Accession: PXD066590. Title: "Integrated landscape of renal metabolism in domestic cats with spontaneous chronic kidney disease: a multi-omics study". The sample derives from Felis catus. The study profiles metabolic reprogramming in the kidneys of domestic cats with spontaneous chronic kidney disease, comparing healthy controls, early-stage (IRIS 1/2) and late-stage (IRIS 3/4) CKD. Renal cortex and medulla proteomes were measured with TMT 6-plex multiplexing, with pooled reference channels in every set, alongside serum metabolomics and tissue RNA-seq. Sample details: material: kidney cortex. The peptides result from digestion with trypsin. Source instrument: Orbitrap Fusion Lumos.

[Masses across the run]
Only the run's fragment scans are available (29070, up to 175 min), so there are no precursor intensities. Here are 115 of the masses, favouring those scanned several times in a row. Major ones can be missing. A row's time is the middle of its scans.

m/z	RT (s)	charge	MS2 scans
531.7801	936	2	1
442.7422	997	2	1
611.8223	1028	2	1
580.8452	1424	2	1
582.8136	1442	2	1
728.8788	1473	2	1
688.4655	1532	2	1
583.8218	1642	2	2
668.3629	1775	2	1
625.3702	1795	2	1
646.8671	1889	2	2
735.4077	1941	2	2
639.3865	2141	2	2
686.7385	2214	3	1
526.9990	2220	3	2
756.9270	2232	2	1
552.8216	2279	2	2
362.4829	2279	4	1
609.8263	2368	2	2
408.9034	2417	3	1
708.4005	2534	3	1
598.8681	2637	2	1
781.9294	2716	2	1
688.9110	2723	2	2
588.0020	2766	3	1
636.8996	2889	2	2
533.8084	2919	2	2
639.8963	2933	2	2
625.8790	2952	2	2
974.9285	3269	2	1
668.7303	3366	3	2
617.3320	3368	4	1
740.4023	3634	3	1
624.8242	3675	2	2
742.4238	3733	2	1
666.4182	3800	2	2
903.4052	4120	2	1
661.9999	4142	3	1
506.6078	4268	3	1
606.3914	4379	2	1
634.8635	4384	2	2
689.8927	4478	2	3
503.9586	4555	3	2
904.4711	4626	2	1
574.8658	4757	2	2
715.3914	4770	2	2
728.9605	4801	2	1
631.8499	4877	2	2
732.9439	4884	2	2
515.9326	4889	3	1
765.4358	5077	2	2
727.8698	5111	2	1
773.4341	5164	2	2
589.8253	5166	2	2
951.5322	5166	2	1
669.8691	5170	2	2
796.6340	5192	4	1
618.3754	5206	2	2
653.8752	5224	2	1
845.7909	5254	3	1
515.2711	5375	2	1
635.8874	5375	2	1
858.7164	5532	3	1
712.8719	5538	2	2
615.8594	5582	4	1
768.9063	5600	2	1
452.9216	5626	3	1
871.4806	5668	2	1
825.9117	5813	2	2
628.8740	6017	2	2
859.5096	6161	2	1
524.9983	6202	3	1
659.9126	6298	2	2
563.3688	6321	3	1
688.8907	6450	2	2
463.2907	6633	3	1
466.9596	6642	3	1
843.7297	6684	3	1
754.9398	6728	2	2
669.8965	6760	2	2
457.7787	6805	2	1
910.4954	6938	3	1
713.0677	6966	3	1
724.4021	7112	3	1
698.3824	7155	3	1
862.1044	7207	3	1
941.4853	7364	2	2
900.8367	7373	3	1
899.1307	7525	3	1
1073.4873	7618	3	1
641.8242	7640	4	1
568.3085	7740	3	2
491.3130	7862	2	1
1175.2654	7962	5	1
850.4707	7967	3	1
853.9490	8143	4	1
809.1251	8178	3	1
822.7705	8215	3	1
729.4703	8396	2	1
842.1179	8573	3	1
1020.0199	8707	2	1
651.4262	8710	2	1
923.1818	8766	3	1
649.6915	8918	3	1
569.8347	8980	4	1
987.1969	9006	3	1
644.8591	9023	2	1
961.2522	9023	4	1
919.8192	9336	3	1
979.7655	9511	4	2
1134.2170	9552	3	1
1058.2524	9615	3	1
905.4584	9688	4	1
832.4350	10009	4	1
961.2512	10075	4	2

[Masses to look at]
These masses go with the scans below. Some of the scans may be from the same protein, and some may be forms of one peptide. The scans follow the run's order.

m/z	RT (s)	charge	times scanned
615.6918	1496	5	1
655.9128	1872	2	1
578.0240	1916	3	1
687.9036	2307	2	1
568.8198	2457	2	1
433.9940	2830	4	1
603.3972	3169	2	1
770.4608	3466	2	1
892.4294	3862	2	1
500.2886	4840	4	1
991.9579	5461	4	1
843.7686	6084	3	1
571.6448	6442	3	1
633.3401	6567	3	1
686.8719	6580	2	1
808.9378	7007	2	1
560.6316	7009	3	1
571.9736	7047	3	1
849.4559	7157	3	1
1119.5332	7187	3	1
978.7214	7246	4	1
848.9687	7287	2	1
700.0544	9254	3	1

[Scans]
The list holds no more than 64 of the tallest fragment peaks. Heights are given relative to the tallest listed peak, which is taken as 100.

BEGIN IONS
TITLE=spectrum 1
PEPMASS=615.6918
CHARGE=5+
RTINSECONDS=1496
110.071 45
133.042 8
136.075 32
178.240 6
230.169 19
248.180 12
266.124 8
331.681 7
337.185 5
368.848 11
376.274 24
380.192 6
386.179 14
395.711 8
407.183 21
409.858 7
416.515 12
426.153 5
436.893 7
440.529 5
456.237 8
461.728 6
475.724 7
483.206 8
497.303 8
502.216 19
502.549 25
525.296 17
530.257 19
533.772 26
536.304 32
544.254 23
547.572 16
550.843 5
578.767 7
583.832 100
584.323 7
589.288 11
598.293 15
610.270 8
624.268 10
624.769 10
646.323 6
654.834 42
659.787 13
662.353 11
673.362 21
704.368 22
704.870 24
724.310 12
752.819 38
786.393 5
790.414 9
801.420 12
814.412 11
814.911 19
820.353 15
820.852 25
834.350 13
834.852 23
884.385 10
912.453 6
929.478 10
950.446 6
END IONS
Plausible peptides:
#1 (tmt)-TGHHQC(cam)HC(cam)AEGYVLEHQQHC(cam)K(tmt) [99%]
Source protein: EGF-like domain-containing protein (LRP2, A0ABI8A380)
Ion assignments: 376.274 y1 | 536.304 y2 | 673.362 y3 | 337.185 y3^2+ | 801.420 y4 | 929.478 y5 | 533.772 y6^2+ | 598.293 y7^2+ | 654.834 y8^2+ | 436.893 y8^3+ | 704.368 y9^2+ | 814.412 y11^2+ | 525.296 b3 | 662.353 b4 | 331.681 b4^2+ | 790.414 b5 | 395.711 b5^2+ | 950.446 b6 | 475.724 b6^2+ | 544.254 b7^2+ | 624.268 b8^2+ | 416.515 b8^3+ | 659.787 b9^2+ | 724.310 b10^2+ | 483.206 b10^3+ | 752.819 b11^2+ | 502.216 b11^3+ | 834.350 b12^2+ | 912.453 y5-17 | 589.288 y7-18^2+ | 646.323 y8-17^2+ | 497.303 a3 | 266.124 internal-HQ | 380.192 internal-LEH | 426.153 internal-HQC(cam) | 110.071 immonium H | 133.042 immonium C(cam) | 136.075 immonium Y | 230.169 whole tag | 502.549 b11^3+ isotope | 624.769 b8^2+ isotope | 704.870 y9^2+ isotope | 814.911 y11^2+ isotope | 834.852 b12^2+ isotope

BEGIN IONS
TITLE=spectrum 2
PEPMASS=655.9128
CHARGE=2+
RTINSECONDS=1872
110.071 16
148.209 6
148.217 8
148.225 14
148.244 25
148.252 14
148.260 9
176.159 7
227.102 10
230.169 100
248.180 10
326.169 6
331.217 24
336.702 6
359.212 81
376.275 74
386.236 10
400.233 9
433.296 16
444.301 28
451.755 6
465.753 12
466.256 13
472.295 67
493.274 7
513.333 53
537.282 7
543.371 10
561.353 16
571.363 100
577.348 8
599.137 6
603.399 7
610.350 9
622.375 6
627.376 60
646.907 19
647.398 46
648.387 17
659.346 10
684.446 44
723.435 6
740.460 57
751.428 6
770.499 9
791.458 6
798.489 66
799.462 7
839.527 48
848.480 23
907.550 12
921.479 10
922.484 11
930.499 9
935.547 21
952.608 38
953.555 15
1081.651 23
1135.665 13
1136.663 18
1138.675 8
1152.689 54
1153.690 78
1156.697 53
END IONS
Plausible peptides:
#1 (tmt)-EIVINHK(tmt) [99%]
Source protein: EGF-like domain-containing protein (LRP2, A0ABI8A380)
Ion assignments: 376.275 y1 | 513.333 y2 | 627.376 y3 | 740.460 y4 | 839.527 y5 | 952.608 y6 | 359.212 b1 | 472.295 b2 | 571.363 b3 | 684.446 b4 | 798.489 b5 | 935.547 b6 | 610.350 y3-17 | 723.435 y4-17 | 331.217 a1 | 444.301 a2 | 543.371 a3 | 770.499 a5 | 907.550 a6 | 646.907 prec-18^2+ | 647.398 prec-17^2+ | 110.071 immonium H | 230.169 whole tag

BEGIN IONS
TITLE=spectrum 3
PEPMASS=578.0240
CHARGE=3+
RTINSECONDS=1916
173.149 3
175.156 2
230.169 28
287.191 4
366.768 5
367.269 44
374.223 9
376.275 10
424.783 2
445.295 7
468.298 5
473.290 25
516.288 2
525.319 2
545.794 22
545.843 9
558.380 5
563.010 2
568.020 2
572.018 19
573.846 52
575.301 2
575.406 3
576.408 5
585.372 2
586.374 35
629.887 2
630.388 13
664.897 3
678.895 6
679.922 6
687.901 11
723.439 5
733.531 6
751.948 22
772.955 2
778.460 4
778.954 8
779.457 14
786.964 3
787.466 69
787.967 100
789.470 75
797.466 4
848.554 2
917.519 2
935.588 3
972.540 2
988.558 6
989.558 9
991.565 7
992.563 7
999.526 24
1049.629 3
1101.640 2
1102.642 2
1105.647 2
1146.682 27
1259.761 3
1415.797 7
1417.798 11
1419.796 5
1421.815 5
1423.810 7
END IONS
Plausible peptides:
#1 (tmt)-GSVLPNSDK(tmt)K(tmt) [99%]
Source protein: Sterol carrier protein 2 (SCP2, A0ABI7ZBT2)
Ion assignments: 376.275 y1 | 733.531 y2 | 367.269 y2^2+ | 848.554 y3 | 424.783 y3^2+ | 935.588 y4 | 468.298 y4^2+ | 1049.629 y5 | 525.319 y5^2+ | 1146.682 y6 | 573.846 y6^2+ | 1259.761 y7 | 630.388 y7^2+ | 679.922 y8^2+ | 723.439 y9^2+ | 287.191 b1 | 374.223 b2 | 473.290 b3 | 586.374 b4 | 797.466 b6 | 999.526 b8 | 678.895 b9^2+ | 779.457 b6-18 | 445.295 a3 | 558.380 a4 | 572.018 prec-18^3+ | 230.169 whole tag

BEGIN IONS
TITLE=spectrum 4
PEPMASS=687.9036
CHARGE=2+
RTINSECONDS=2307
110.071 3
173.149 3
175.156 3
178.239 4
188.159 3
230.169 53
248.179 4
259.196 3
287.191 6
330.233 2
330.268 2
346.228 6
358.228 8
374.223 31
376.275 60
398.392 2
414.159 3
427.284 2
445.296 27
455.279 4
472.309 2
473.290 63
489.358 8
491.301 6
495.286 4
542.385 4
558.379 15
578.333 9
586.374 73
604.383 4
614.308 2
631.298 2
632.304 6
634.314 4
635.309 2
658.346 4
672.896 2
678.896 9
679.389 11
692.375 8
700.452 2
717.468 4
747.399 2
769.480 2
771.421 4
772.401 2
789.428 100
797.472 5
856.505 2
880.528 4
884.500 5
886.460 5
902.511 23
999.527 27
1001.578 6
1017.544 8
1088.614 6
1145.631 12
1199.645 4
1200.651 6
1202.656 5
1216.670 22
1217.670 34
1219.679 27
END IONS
Compared with scan 3, this peptide measures about 357.26 Da lighter. The peaks in common include that scan's b1, b2, b3, b4, b6, b8 and y1. Moved by the same mass: scan 3's y3 to 491.301 (y2 here), y4 to 578.333 (y3 here), y5 to 692.375 (y4 here), y6 to 789.428 (y5 here), y7 to 902.511 (y6 here).
Plausible peptides:
#1 (tmt)-GSVLPNSDK(tmt) [99%]
Source protein: Sterol carrier protein 2 (SCP2, A0ABI7ZBT2)
Ion assignments: 376.275 y1 | 491.301 y2 | 578.333 y3 | 692.375 y4 | 789.428 y5 | 902.511 y6 | 1001.578 y7 | 1088.614 y8 | 287.191 b1 | 374.223 b2 | 473.290 b3 | 586.374 b4 | 797.472 b6 | 884.500 b7 | 999.527 b8 | 771.421 y5-18 | 772.401 y5-17 | 455.279 b3-18 | 259.196 a1 | 346.228 a2 | 445.296 a3 | 558.379 a4 | 856.505 a7 | 678.896 prec-18^2+ | 679.389 prec-17^2+ | 414.159 internal-PNSD | 230.169 whole tag
Likely interfering peptide: (tmt)-QHYIDLK(tmt) [z=2] - 489.358 y2 | 495.286 b2 | 604.383 y3 | 658.346 b3 | 717.468 y4 | 880.528 y5 | 886.460 b5

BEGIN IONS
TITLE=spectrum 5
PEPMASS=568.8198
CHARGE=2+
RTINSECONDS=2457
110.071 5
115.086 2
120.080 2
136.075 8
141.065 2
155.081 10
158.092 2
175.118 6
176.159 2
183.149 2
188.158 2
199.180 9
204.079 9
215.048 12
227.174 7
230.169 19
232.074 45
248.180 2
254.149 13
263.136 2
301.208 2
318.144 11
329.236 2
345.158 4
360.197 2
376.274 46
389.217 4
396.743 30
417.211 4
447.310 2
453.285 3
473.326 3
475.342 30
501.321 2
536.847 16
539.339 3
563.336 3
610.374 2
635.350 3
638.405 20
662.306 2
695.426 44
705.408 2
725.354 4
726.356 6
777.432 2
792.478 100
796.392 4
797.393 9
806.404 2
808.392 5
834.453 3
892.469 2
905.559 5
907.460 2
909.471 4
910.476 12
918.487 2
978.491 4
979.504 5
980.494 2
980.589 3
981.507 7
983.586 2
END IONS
Plausible peptides:
#1 AC(cam)LPGYVK(tmt) [99%]
Source protein: EGF-like domain-containing protein (LRP2, A0ABI8A380)
Ion assignments: 376.274 y1 | 475.342 y2 | 638.405 y3 | 695.426 y4 | 792.478 y5 | 396.743 y5^2+ | 905.559 y6 | 453.285 y6^2+ | 232.074 b2 | 345.158 b3 | 204.079 a2 | 155.081 internal-PG | 263.136 internal-YV | 318.144 internal-PGY | 417.211 internal-PGYV | 136.075 immonium Y | 230.169 whole tag

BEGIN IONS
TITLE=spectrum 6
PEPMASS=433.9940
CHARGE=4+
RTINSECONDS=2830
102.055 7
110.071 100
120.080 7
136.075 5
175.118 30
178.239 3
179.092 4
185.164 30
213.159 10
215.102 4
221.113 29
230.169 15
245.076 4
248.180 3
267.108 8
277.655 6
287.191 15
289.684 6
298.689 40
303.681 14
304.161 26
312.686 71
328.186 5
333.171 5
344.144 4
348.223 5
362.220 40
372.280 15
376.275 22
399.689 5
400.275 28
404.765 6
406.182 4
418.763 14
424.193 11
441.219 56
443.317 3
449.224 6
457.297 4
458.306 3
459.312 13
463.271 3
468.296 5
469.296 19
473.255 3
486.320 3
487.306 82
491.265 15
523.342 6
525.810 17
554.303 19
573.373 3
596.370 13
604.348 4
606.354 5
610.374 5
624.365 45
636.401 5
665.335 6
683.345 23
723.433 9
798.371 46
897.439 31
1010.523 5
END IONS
Plausible peptides:
#1 (tmt)-GISHVIVDEIHER [99%]
Source protein: RNA helicase (DHX9, A0ABI7WE28)
Ion assignments: 175.118 y1 | 304.161 y2 | 441.219 y3 | 221.113 y3^2+ | 554.303 y4 | 277.655 y4^2+ | 683.345 y5 | 798.371 y6 | 399.689 y6^2+ | 897.439 y7 | 449.224 y7^2+ | 1010.523 y8 | 287.191 b1 | 400.275 b2 | 487.306 b3 | 624.365 b4 | 312.686 b4^2+ | 723.433 b5 | 362.220 b5^2+ | 418.763 b6^2+ | 468.296 b7^2+ | 525.810 b8^2+ | 424.193 y3-17 | 665.335 y5-18 | 333.171 y5-18^2+ | 469.296 b3-18 | 606.354 b4-18 | 303.681 b4-18^2+ | 372.280 a2 | 459.312 a3 | 596.370 a4 | 185.164 internal-VI-28 | 213.159 internal-VI | 215.102 internal-VD | 245.076 internal-DE | 267.108 internal-HE | 328.186 internal-IVD | 344.144 internal-VDE | 102.055 immonium E | 110.071 immonium H | 230.169 whole tag

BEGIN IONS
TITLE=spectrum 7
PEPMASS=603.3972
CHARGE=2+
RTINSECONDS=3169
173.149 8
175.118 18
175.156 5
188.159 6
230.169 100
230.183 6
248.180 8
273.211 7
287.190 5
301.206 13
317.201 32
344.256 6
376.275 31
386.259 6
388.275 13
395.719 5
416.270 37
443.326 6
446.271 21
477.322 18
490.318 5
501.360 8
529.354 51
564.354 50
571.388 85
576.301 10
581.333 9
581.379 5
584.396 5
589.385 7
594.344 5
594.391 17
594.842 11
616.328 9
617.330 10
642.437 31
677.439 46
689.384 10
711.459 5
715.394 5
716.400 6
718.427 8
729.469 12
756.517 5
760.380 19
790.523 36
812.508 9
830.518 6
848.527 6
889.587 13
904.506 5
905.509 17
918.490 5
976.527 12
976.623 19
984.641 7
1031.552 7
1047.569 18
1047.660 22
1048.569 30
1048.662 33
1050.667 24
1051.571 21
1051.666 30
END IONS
Plausible peptides:
#1 (tmt)-SVIISTK(tmt) [99%]
Source protein: EGF-like domain-containing protein (LRP2, A0ABI8A380)
Ion assignments: 376.275 y1 | 477.322 y2 | 564.354 y3 | 677.439 y4 | 790.523 y5 | 889.587 y6 | 317.201 b1 | 416.270 b2 | 529.354 b3 | 642.437 b4 | 729.469 b5 | 830.518 b6 | 711.459 b5-18 | 812.508 b6-18 | 388.275 a2 | 501.360 a3 | 594.391 prec-18^2+ | 230.169 whole tag

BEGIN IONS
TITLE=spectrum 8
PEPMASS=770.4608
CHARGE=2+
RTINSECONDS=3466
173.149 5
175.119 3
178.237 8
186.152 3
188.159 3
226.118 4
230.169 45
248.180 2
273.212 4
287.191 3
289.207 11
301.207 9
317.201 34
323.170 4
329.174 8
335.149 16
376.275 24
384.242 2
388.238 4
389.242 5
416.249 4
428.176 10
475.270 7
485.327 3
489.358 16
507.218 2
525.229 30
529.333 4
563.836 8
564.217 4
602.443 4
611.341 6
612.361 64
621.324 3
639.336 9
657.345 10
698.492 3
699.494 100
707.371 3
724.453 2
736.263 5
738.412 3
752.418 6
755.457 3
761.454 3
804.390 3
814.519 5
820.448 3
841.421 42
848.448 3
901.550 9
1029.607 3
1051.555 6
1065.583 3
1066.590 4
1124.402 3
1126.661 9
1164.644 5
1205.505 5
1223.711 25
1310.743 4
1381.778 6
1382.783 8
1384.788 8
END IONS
Plausible peptides:
#1 (tmt)-SPPQSDPILK(tmt) [99%]
Source protein: VOC domain-containing protein (CALB2, A0ABI8ANG1)
Ion assignments: 376.275 y1 | 489.358 y2 | 602.443 y3 | 699.494 y4 | 814.519 y5 | 901.550 y6 | 1029.607 y7 | 1126.661 y8 | 563.836 y8^2+ | 1223.711 y9 | 612.361 y9^2+ | 317.201 b1 | 841.421 b6 | 1051.555 b8 | 1164.644 b9 | 289.207 a1 | 761.454 prec-18^2+ | 226.118 internal-PQ | 323.170 internal-PPQ | 428.176 internal-PQSD | 525.229 internal-PPQSD | 230.169 whole tag

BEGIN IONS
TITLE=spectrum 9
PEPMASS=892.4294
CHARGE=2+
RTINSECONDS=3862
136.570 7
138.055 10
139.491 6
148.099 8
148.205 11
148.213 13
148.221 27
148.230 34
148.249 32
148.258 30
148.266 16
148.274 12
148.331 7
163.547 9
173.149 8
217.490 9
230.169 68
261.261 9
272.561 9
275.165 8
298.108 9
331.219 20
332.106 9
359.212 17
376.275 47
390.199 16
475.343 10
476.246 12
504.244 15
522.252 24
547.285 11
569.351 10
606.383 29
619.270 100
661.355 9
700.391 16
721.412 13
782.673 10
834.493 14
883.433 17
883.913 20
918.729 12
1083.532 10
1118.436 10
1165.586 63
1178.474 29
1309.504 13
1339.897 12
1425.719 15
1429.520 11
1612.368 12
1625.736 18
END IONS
Plausible peptides:
#1 (tmt)-C(cam)NN(deam)GNC(cam)IDMVK(tmt) [99%]
Source protein: EGF-like domain-containing protein (LRP2, A0ABI8A380)
Ion assignments: 376.275 y1 | 475.343 y2 | 606.383 y3 | 721.412 y4 | 834.493 y5 | 1165.586 y8 | 390.199 b1 | 504.244 b2 | 619.270 b3 | 1178.474 b8 | 1309.504 b9 | 476.246 a2 | 883.913 prec-17^2+ | 230.169 whole tag

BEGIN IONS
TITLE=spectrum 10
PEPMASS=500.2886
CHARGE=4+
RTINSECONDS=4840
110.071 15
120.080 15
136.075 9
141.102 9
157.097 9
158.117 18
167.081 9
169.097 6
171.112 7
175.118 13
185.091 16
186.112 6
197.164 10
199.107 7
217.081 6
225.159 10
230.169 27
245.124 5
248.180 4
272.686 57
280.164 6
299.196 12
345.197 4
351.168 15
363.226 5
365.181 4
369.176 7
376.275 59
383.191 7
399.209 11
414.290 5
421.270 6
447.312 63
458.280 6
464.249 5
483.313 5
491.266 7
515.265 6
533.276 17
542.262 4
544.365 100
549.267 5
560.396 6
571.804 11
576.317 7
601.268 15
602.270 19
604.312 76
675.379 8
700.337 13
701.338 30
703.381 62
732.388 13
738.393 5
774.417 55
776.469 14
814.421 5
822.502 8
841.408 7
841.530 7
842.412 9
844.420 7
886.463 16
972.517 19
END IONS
Plausible peptides:
#1 (tmt)-DSTAVAPTPSPSLPAK(tmt) as its M+1 isotope [99%]
Source protein: EGF-like domain-containing protein (LRP2, A0ABI8A380)
Ion assignments: 376.275 y1 | 447.312 y2 | 544.365 y3 | 272.686 y3^2+ | 841.530 y6 | 421.270 y6^2+ | 345.197 b1 | 533.276 b3 | 604.312 b4 | 703.381 b5 | 774.417 b6 | 972.517 b8 | 515.265 b3-18 | 576.317 a4 | 141.102 internal-AP-28 | 157.097 internal-PS-28 | 167.081 internal-PS-18 | 169.097 internal-AP | 171.112 internal-AV | 185.091 internal-PS | 199.107 internal-PT | 369.176 internal-PSPS | 383.191 internal-PTPS | 230.169 whole tag

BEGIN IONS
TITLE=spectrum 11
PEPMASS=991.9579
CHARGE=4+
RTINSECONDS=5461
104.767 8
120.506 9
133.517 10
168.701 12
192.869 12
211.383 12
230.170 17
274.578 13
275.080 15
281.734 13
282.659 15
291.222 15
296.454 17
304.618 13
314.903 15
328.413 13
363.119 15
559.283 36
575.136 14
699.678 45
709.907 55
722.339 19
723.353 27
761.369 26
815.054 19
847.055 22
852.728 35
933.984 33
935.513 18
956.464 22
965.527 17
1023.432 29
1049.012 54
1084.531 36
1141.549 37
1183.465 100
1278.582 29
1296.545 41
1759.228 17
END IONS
Plausible peptides:
#1 (tmt)-K(tmt)EK(tmt)DDDGFEDDDANC(cam)NLIC(cam)GDEYGPETR [90%]
Source protein: RNA helicase (DHX9, A0ABI7WE28)
Ion assignments: 559.283 y5 | 722.339 y6 | 1023.432 y9 | 1183.465 y10 | 1296.545 y11 | 709.907 b6^2+ | 933.984 b10^2+ | 1049.012 b12^2+ | 699.678 b12^3+ | 1084.531 b13^2+ | 723.353 b13^3+ | 1141.549 b14^2+ | 761.369 b14^3+ | 1278.582 b16^2+ | 852.728 b16^3+ | 275.080 internal-NC(cam) | 230.170 whole tag

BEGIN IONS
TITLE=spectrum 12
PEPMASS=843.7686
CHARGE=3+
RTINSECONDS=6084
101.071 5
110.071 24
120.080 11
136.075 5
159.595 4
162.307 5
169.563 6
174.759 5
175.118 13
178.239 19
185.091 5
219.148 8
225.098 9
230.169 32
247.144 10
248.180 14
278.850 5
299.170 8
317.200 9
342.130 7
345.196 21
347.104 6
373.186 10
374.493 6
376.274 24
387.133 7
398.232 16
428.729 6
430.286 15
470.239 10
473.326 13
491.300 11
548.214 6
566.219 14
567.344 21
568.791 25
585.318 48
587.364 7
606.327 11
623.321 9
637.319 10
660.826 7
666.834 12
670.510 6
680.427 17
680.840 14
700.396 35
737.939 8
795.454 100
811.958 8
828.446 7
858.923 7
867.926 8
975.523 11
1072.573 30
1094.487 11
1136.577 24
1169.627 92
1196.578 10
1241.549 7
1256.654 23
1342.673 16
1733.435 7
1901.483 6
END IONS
Plausible peptides:
#1 (tmt)-SLHLDPEDHSPPFQPISVER [99%]
Source protein: EGF-like domain-containing protein (LRP2, A0ABI8A380)
Ion assignments: 175.118 y1 | 700.396 y6 | 828.446 y7 | 975.523 y8 | 1072.573 y9 | 1169.627 y10 | 585.318 y10^2+ | 1256.654 y11 | 867.926 y15^2+ | 317.200 b1 | 430.286 b2 | 567.344 b3 | 680.427 b4 | 795.454 b5 | 398.232 b5^2+ | 1136.577 b8 | 568.791 b8^2+ | 637.319 b9^2+ | 680.840 b10^2+ | 858.923 y15-18^2+ | 185.091 internal-SP | 225.098 internal-HS | 342.130 internal-DPE | 373.186 internal-PFQ | 470.239 internal-PPFQ | 566.219 internal-PEDHS | 101.071 immonium Q | 110.071 immonium H | 120.080 immonium F | 230.169 whole tag

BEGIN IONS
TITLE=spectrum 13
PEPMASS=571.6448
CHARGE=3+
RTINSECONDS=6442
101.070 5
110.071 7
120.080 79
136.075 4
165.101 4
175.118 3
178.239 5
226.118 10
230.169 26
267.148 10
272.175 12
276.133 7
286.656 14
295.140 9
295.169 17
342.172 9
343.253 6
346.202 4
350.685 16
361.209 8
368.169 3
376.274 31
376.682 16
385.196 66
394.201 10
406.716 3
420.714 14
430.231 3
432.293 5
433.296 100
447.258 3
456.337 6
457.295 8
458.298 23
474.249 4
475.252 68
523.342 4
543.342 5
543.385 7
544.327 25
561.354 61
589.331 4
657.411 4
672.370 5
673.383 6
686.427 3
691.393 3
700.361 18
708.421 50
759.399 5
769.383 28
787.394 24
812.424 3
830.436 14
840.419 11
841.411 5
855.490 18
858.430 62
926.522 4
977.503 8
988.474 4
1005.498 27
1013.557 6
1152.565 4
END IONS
Plausible peptides:
#1 (tmt)-MNPQSAFFQGK(tmt) [99%]
Source protein: Sterol carrier protein 2 (SCP2, A0ABI7ZBT2)
Ion assignments: 376.274 y1 | 433.296 y2 | 561.354 y3 | 708.421 y4 | 855.490 y5 | 926.522 y6 | 1013.557 y7 | 361.209 b1 | 475.252 b2 | 700.361 b4 | 787.394 b5 | 858.430 b6 | 1005.498 b7 | 1152.565 b8 | 543.342 y3-18 | 544.327 y3-17 | 691.393 y4-17 | 346.202 y4-17^2+ | 769.383 b5-18 | 840.419 b6-18 | 841.411 b6-17 | 988.474 b7-17 | 447.258 a2 | 672.370 a4 | 759.399 a5 | 830.436 a6 | 977.503 a7 | 226.118 internal-PQ | 276.133 internal-FQ | 101.070 immonium Q | 120.080 immonium F | 230.169 whole tag

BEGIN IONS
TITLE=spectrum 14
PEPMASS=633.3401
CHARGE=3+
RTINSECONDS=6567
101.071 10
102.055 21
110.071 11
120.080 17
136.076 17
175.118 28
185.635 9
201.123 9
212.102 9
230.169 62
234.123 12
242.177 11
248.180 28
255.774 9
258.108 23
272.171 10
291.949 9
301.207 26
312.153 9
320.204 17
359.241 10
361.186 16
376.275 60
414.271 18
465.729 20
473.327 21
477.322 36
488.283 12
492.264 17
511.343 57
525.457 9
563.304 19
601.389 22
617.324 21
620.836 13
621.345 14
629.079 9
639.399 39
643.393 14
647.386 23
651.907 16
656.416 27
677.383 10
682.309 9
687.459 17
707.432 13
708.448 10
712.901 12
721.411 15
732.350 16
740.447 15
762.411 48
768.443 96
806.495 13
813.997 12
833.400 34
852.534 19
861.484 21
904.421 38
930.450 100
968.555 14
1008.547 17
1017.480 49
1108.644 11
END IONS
Plausible peptides:
#1 (tmt)-APLQELSPTDEEALR [99%]
Source protein: 4-hydroxy-2-oxoglutarate aldolase 1 (HOGA1, A0ABI7Y8B5)
Ion assignments: 175.118 y1 | 359.241 y3 | 488.283 y4 | 617.324 y5 | 732.350 y6 | 833.400 y7 | 930.450 y8 | 465.729 y8^2+ | 1017.480 y9 | 301.207 b1 | 511.343 b3 | 639.399 b4 | 768.443 b5 | 968.555 b7 | 740.447 a5 | 101.071 immonium Q | 102.055 immonium E | 230.169 whole tag

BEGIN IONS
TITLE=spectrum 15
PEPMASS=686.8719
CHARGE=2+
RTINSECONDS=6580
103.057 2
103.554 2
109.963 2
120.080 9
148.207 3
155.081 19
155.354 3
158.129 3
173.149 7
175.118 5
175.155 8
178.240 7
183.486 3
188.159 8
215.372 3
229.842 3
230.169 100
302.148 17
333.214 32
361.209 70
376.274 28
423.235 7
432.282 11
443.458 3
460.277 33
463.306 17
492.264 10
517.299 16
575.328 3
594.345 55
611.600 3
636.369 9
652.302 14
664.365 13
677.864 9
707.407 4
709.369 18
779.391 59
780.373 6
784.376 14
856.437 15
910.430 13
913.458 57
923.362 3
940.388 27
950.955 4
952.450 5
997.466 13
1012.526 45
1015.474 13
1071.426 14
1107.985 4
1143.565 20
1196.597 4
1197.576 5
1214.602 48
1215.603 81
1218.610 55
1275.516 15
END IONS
Plausible peptides:
#1 (tmt)-MVGFDMSK(tmt) [99%]
Source protein: Sterol carrier protein 2 (SCP2, A0ABI7ZBT2)
Ion assignments: 376.274 y1 | 463.306 y2 | 594.345 y3 | 709.369 y4 | 856.437 y5 | 913.458 y6 | 1012.526 y7 | 361.209 b1 | 460.277 b2 | 517.299 b3 | 664.365 b4 | 779.391 b5 | 910.430 b6 | 997.466 b7 | 333.214 a1 | 432.282 a2 | 636.369 a4 | 677.864 prec-18^2+ | 120.080 immonium F | 230.169 whole tag

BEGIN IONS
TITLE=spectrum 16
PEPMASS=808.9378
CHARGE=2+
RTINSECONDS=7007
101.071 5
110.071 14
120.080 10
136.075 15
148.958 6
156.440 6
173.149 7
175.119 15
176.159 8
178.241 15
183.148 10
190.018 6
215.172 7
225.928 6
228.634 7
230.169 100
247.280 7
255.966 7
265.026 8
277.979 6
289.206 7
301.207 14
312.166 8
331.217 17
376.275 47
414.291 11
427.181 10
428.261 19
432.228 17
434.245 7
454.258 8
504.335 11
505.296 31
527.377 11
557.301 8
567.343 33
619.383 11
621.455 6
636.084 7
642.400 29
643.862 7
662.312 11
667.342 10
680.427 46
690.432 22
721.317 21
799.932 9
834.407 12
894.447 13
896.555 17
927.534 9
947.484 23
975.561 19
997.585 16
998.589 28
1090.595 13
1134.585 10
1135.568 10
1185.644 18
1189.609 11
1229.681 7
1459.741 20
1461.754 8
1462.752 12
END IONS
Plausible peptides:
#1 (tmt)-SDSSDLLLEVGPR [99%]
Source protein: phosphoribosylformylglycinamidine synthase (PFAS, A0ABI8AJN8)
Ion assignments: 175.119 y1 | 428.261 y4 | 557.301 y5 | 896.555 y8 | 1185.644 y11 | 432.228 b2 | 721.317 b5 | 834.407 b6 | 947.484 b7 | 1189.609 b9 | 312.166 y3-17 | 289.206 a1 | 799.932 prec-18^2+ | 230.169 whole tag

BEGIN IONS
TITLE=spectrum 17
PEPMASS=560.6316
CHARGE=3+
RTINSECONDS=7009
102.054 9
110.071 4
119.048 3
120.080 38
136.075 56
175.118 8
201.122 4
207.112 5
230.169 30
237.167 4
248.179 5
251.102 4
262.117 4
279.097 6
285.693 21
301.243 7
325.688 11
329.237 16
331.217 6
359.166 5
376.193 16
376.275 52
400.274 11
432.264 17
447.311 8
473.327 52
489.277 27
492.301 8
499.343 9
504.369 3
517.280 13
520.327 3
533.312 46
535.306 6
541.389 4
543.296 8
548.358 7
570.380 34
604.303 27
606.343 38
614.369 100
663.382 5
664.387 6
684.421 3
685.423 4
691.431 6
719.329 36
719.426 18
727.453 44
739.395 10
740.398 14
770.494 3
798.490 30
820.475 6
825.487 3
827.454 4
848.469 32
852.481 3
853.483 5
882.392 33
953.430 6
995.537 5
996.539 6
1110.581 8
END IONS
Plausible peptides:
#1 (tmt)-VAVDLAYDDISNR [99%]
Source protein: EGF-like domain-containing protein (LRP2, A0ABI8A380)
Ion assignments: 175.118 y1 | 376.193 y3 | 489.277 y4 | 604.303 y5 | 719.329 y6 | 882.392 y7 | 953.430 y8 | 329.237 b1 | 400.274 b2 | 499.343 b3 | 614.369 b4 | 727.453 b5 | 798.490 b6 | 359.166 y3-17 | 301.243 a1 | 770.494 a6 | 201.122 internal-IS | 251.102 internal-YD-28 | 279.097 internal-YD | 136.075 immonium Y | 230.169 whole tag
Likely interfering peptide: (tmt)-VYNIEFNPPK(tmt) [z=3] - 376.275 y1 | 473.327 y2 | 492.301 b2 | 570.380 y3 | 606.343 b3 | 684.421 y4 | 719.426 b4 | 848.469 b5 | 995.537 b6

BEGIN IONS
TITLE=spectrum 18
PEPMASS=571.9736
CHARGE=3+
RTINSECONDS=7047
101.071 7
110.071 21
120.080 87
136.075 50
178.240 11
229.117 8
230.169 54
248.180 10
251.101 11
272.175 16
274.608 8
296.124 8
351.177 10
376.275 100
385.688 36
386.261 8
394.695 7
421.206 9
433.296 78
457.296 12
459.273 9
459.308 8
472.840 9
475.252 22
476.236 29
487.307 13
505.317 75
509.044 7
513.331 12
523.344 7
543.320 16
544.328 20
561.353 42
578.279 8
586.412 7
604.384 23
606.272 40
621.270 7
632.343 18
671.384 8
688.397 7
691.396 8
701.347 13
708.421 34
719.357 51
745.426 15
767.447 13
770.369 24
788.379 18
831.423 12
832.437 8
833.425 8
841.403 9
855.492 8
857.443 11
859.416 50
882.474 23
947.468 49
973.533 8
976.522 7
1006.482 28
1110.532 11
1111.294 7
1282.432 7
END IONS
Compared with scan 13, this peptide measures about 0.99 Da heavier. Recurring here: that scan's y1, y2, y3, y4 and y5. Moved by the same mass: scan 13's b2 to 476.236, b4 to 701.347, b5 to 788.379, b6 to 859.416, b7 to 1006.482.
Plausible peptides:
#1 (tmt)-MN(deam)PQSAFFQGK(tmt) [85%]
#2 (tmt)-MNPQ(deam)SAFFQGK(tmt) [10%]
Localization is not certain.
Source protein: Sterol carrier protein 2 (SCP2, A0ABI7ZBT2)
Ion assignments under the best match: 376.275 y1 | 433.296 y2 | 561.353 y3 | 708.421 y4 | 855.492 y5 | 476.236 b2 | 701.347 b4 | 788.379 b5 | 859.416 b6 | 1006.482 b7 | 544.328 y3-17 | 691.396 y4-17 | 770.369 b5-18 | 841.403 b6-18 | 831.423 a6 | 101.071 immonium Q | 120.080 immonium F | 230.169 whole tag

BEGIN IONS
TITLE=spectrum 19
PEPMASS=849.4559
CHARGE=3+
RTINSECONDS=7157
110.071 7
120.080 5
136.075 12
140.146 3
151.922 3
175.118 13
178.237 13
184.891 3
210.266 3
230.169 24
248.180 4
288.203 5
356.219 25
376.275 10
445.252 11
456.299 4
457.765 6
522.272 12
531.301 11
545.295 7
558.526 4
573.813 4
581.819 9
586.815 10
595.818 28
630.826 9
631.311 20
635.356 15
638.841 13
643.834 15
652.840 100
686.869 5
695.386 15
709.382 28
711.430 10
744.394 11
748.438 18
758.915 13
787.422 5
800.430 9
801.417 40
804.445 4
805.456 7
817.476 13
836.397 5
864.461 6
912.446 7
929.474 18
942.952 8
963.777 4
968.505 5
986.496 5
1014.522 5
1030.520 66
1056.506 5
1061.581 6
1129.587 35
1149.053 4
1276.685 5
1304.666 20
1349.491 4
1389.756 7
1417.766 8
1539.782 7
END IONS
Plausible peptides:
#1 (tmt)-IRPDGSSFTNIVTQGIGENGVR [99%]
Source protein: EGF-like domain-containing protein (LRP2, A0ABI8A380)
Ion assignments: 175.118 y1 | 445.252 y4 | 631.311 y6 | 744.394 y7 | 801.417 y8 | 929.474 y9 | 1030.520 y10 | 1129.587 y11 | 711.430 b4 | 356.219 b4^2+ | 545.295 b8^2+ | 595.818 b9^2+ | 1304.666 b10 | 652.840 b10^2+ | 1417.766 b11 | 709.382 b11^2+ | 758.915 b12^2+ | 912.446 y9-17 | 586.815 b9-18^2+ | 643.834 b10-18^2+ | 800.430 b13-18^2+ | 864.461 b14-18^2+ | 1276.685 a10 | 1389.756 a11 | 120.080 immonium F | 230.169 whole tag

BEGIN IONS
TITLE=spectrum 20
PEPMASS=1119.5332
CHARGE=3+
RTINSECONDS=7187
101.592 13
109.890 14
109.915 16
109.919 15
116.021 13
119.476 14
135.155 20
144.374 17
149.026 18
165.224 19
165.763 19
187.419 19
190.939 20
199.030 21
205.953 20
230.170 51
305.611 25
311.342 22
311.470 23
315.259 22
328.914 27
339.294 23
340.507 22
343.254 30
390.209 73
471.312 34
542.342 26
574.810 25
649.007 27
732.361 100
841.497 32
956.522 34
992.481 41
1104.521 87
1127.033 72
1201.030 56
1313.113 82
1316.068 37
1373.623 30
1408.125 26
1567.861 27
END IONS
Plausible peptides: unassigned

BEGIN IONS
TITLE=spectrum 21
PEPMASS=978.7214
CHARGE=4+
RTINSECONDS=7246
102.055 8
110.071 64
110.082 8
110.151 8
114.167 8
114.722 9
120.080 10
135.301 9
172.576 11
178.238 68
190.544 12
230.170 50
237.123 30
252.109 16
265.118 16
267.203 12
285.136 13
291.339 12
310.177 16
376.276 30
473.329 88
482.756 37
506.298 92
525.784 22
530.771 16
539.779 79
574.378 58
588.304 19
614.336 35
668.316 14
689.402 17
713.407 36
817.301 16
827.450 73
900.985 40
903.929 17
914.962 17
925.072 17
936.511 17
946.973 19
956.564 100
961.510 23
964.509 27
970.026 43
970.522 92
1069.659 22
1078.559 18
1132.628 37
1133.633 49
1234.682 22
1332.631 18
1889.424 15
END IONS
Plausible peptides:
#1 (tmt)-SPAEVNHNPC(cam)LENNGGC(cam)THFC(cam)FALPGLDTPK(tmt) [90%]
Source protein: EGF-like domain-containing protein (LRP2, A0ABI8A380)
Ion assignments: 376.276 y1 | 473.329 y2 | 574.378 y3 | 689.402 y4 | 956.564 y7 | 1069.659 y8 | 614.336 b4 | 713.407 b5 | 827.450 b6 | 964.509 b7 | 482.756 b7^2+ | 1078.559 b8 | 539.779 b8^2+ | 588.304 b9^2+ | 668.316 b10^2+ | 530.771 b8-18^2+ | 936.511 a7 | 252.109 internal-NH | 285.136 internal-HF | 102.055 immonium E | 110.071 immonium H | 120.080 immonium F | 230.170 whole tag

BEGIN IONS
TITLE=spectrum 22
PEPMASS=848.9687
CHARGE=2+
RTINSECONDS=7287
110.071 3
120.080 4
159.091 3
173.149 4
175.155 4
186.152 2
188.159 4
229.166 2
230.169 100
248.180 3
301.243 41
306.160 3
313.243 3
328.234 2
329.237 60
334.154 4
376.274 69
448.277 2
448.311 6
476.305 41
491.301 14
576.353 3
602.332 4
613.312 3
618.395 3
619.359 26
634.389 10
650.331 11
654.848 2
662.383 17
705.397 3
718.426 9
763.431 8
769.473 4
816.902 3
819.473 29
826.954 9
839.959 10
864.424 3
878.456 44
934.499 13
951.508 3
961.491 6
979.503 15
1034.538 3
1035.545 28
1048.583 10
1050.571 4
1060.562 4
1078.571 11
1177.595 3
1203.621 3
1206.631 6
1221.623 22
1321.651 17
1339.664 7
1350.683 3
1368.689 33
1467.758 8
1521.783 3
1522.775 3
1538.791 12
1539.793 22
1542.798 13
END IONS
Plausible peptides:
#1 (tmt)-VFWTDTVQDK(tmt) [99%]
Source protein: EGF-like domain-containing protein (LRP2, A0ABI8A380)
Ion assignments: 376.274 y1 | 491.301 y2 | 619.359 y3 | 718.426 y4 | 819.473 y5 | 934.499 y6 | 1035.545 y7 | 1221.623 y8 | 1368.689 y9 | 329.237 b1 | 476.305 b2 | 662.383 b3 | 763.431 b4 | 878.456 b5 | 979.503 b6 | 1078.571 b7 | 1206.631 b8 | 1321.651 b9 | 602.332 y3-17 | 1203.621 y8-18 | 1350.683 y9-18 | 961.491 b6-18 | 1060.562 b7-18 | 301.243 a1 | 448.311 a2 | 634.389 a3 | 951.508 a6 | 1050.571 a7 | 839.959 prec-18^2+ | 306.160 internal-FW-28 | 334.154 internal-FW | 120.080 immonium F | 159.091 immonium W | 230.169 whole tag
Likely interfering peptide: (tmt)-AFSDPFVEAEK(tmt) [z=2] - 448.277 b2 | 576.353 y3 | 650.331 b4 | 705.397 y4 | 1048.583 y7

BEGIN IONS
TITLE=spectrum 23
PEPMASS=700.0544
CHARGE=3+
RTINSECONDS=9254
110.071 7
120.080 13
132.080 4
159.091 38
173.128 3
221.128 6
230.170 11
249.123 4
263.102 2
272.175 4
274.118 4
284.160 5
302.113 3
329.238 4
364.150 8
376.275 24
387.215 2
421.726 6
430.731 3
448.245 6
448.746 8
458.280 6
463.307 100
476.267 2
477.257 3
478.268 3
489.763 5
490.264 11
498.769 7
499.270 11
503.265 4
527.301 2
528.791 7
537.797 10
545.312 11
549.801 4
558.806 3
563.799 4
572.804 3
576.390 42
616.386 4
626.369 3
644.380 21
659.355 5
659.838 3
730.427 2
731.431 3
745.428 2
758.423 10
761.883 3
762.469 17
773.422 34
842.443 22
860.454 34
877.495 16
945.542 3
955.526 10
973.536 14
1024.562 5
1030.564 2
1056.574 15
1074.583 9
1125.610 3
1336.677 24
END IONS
Plausible peptides:
#1 (tmt)-VESVESLTFDWISK(tmt) [99%]
Source protein: EGF-like domain-containing protein (LRP2, A0ABI8A380)
Ion assignments: 376.275 y1 | 463.307 y2 | 576.390 y3 | 762.469 y4 | 877.495 y5 | 1024.562 y6 | 1125.610 y7 | 329.238 b1 | 458.280 b2 | 545.312 b3 | 644.380 b4 | 773.422 b5 | 860.454 b6 | 973.536 b7 | 1074.583 b8 | 1336.677 b10 | 527.301 b3-18 | 626.369 b4-18 | 842.443 b6-18 | 955.526 b7-18 | 1056.574 b8-18 | 616.386 a4 | 745.428 a5 | 945.542 a7 | 221.128 internal-TF-28 | 249.123 internal-TF | 263.102 internal-FD | 274.118 internal-DW-28 | 302.113 internal-DW | 364.150 internal-TFD | 120.080 immonium F | 159.091 immonium W | 230.170 whole tag

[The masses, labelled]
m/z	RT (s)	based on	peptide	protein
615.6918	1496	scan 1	(tmt)-TGHHQC(cam)HC(cam)AEGYVLEHQQHC(cam)K(tmt)	LRP2
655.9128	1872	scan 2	(tmt)-EIVINHK(tmt)	LRP2
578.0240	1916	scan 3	(tmt)-GSVLPNSDK(tmt)K(tmt)	SCP2
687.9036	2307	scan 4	(tmt)-GSVLPNSDK(tmt)	SCP2
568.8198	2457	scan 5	AC(cam)LPGYVK(tmt)	LRP2
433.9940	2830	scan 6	(tmt)-GISHVIVDEIHER	DHX9
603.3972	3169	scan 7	(tmt)-SVIISTK(tmt)	LRP2
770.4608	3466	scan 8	(tmt)-SPPQSDPILK(tmt)	CALB2
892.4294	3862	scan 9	(tmt)-C(cam)NN(deam)GNC(cam)IDMVK(tmt)	LRP2
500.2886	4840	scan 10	(tmt)-DSTAVAPTPSPSLPAK(tmt) as its M+1 isotope	LRP2
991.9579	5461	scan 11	(tmt)-K(tmt)EK(tmt)DDDGFEDDDANC(cam)NLIC(cam)GDEYGPETR	DHX9
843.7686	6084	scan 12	(tmt)-SLHLDPEDHSPPFQPISVER	LRP2
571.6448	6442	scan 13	(tmt)-MNPQSAFFQGK(tmt)	SCP2
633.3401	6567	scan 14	(tmt)-APLQELSPTDEEALR	HOGA1
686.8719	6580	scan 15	(tmt)-MVGFDMSK(tmt)	SCP2
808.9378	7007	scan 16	(tmt)-SDSSDLLLEVGPR	PFAS
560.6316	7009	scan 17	(tmt)-VAVDLAYDDISNR	LRP2
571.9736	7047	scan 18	(tmt)-MN(deam)PQSAFFQGK(tmt) (site uncertain)	SCP2
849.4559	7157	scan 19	(tmt)-IRPDGSSFTNIVTQGIGENGVR	LRP2
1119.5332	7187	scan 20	no label	-
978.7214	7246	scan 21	(tmt)-SPAEVNHNPC(cam)LENNGGC(cam)THFC(cam)FALPGLDTPK(tmt)	LRP2
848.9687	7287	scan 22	(tmt)-VFWTDTVQDK(tmt)	LRP2
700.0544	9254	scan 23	(tmt)-VESVESLTFDWISK(tmt)	LRP2

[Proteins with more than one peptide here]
- Scans 1, 2, 5, 7, 9, 10, 12, 17, 19, 21, 22 and 23: 12 peptides of EGF-like domain-containing protein (LRP2, A0ABI8A380). These scans cover residues 366-386, 438-447, 781-794, 2128-2149, 2338-2368, 2401-2433, 2821-2828, 3082-3092, 3262-3268, 3357-3363 and 4605-4620 of its 4651 residues.
- Scans 3, 4, 13, 15 and 18: 4 peptides of Sterol carrier protein 2 (SCP2, A0ABI7ZBT2). These scans cover residues 293-300, 498-507 and 527-537 of its 562 residues.
- Scans 6 and 11: 2 peptides of RNA helicase (DHX9, A0ABI7WE28). These scans cover residues 505-517 and 595-622 of its 1336 residues.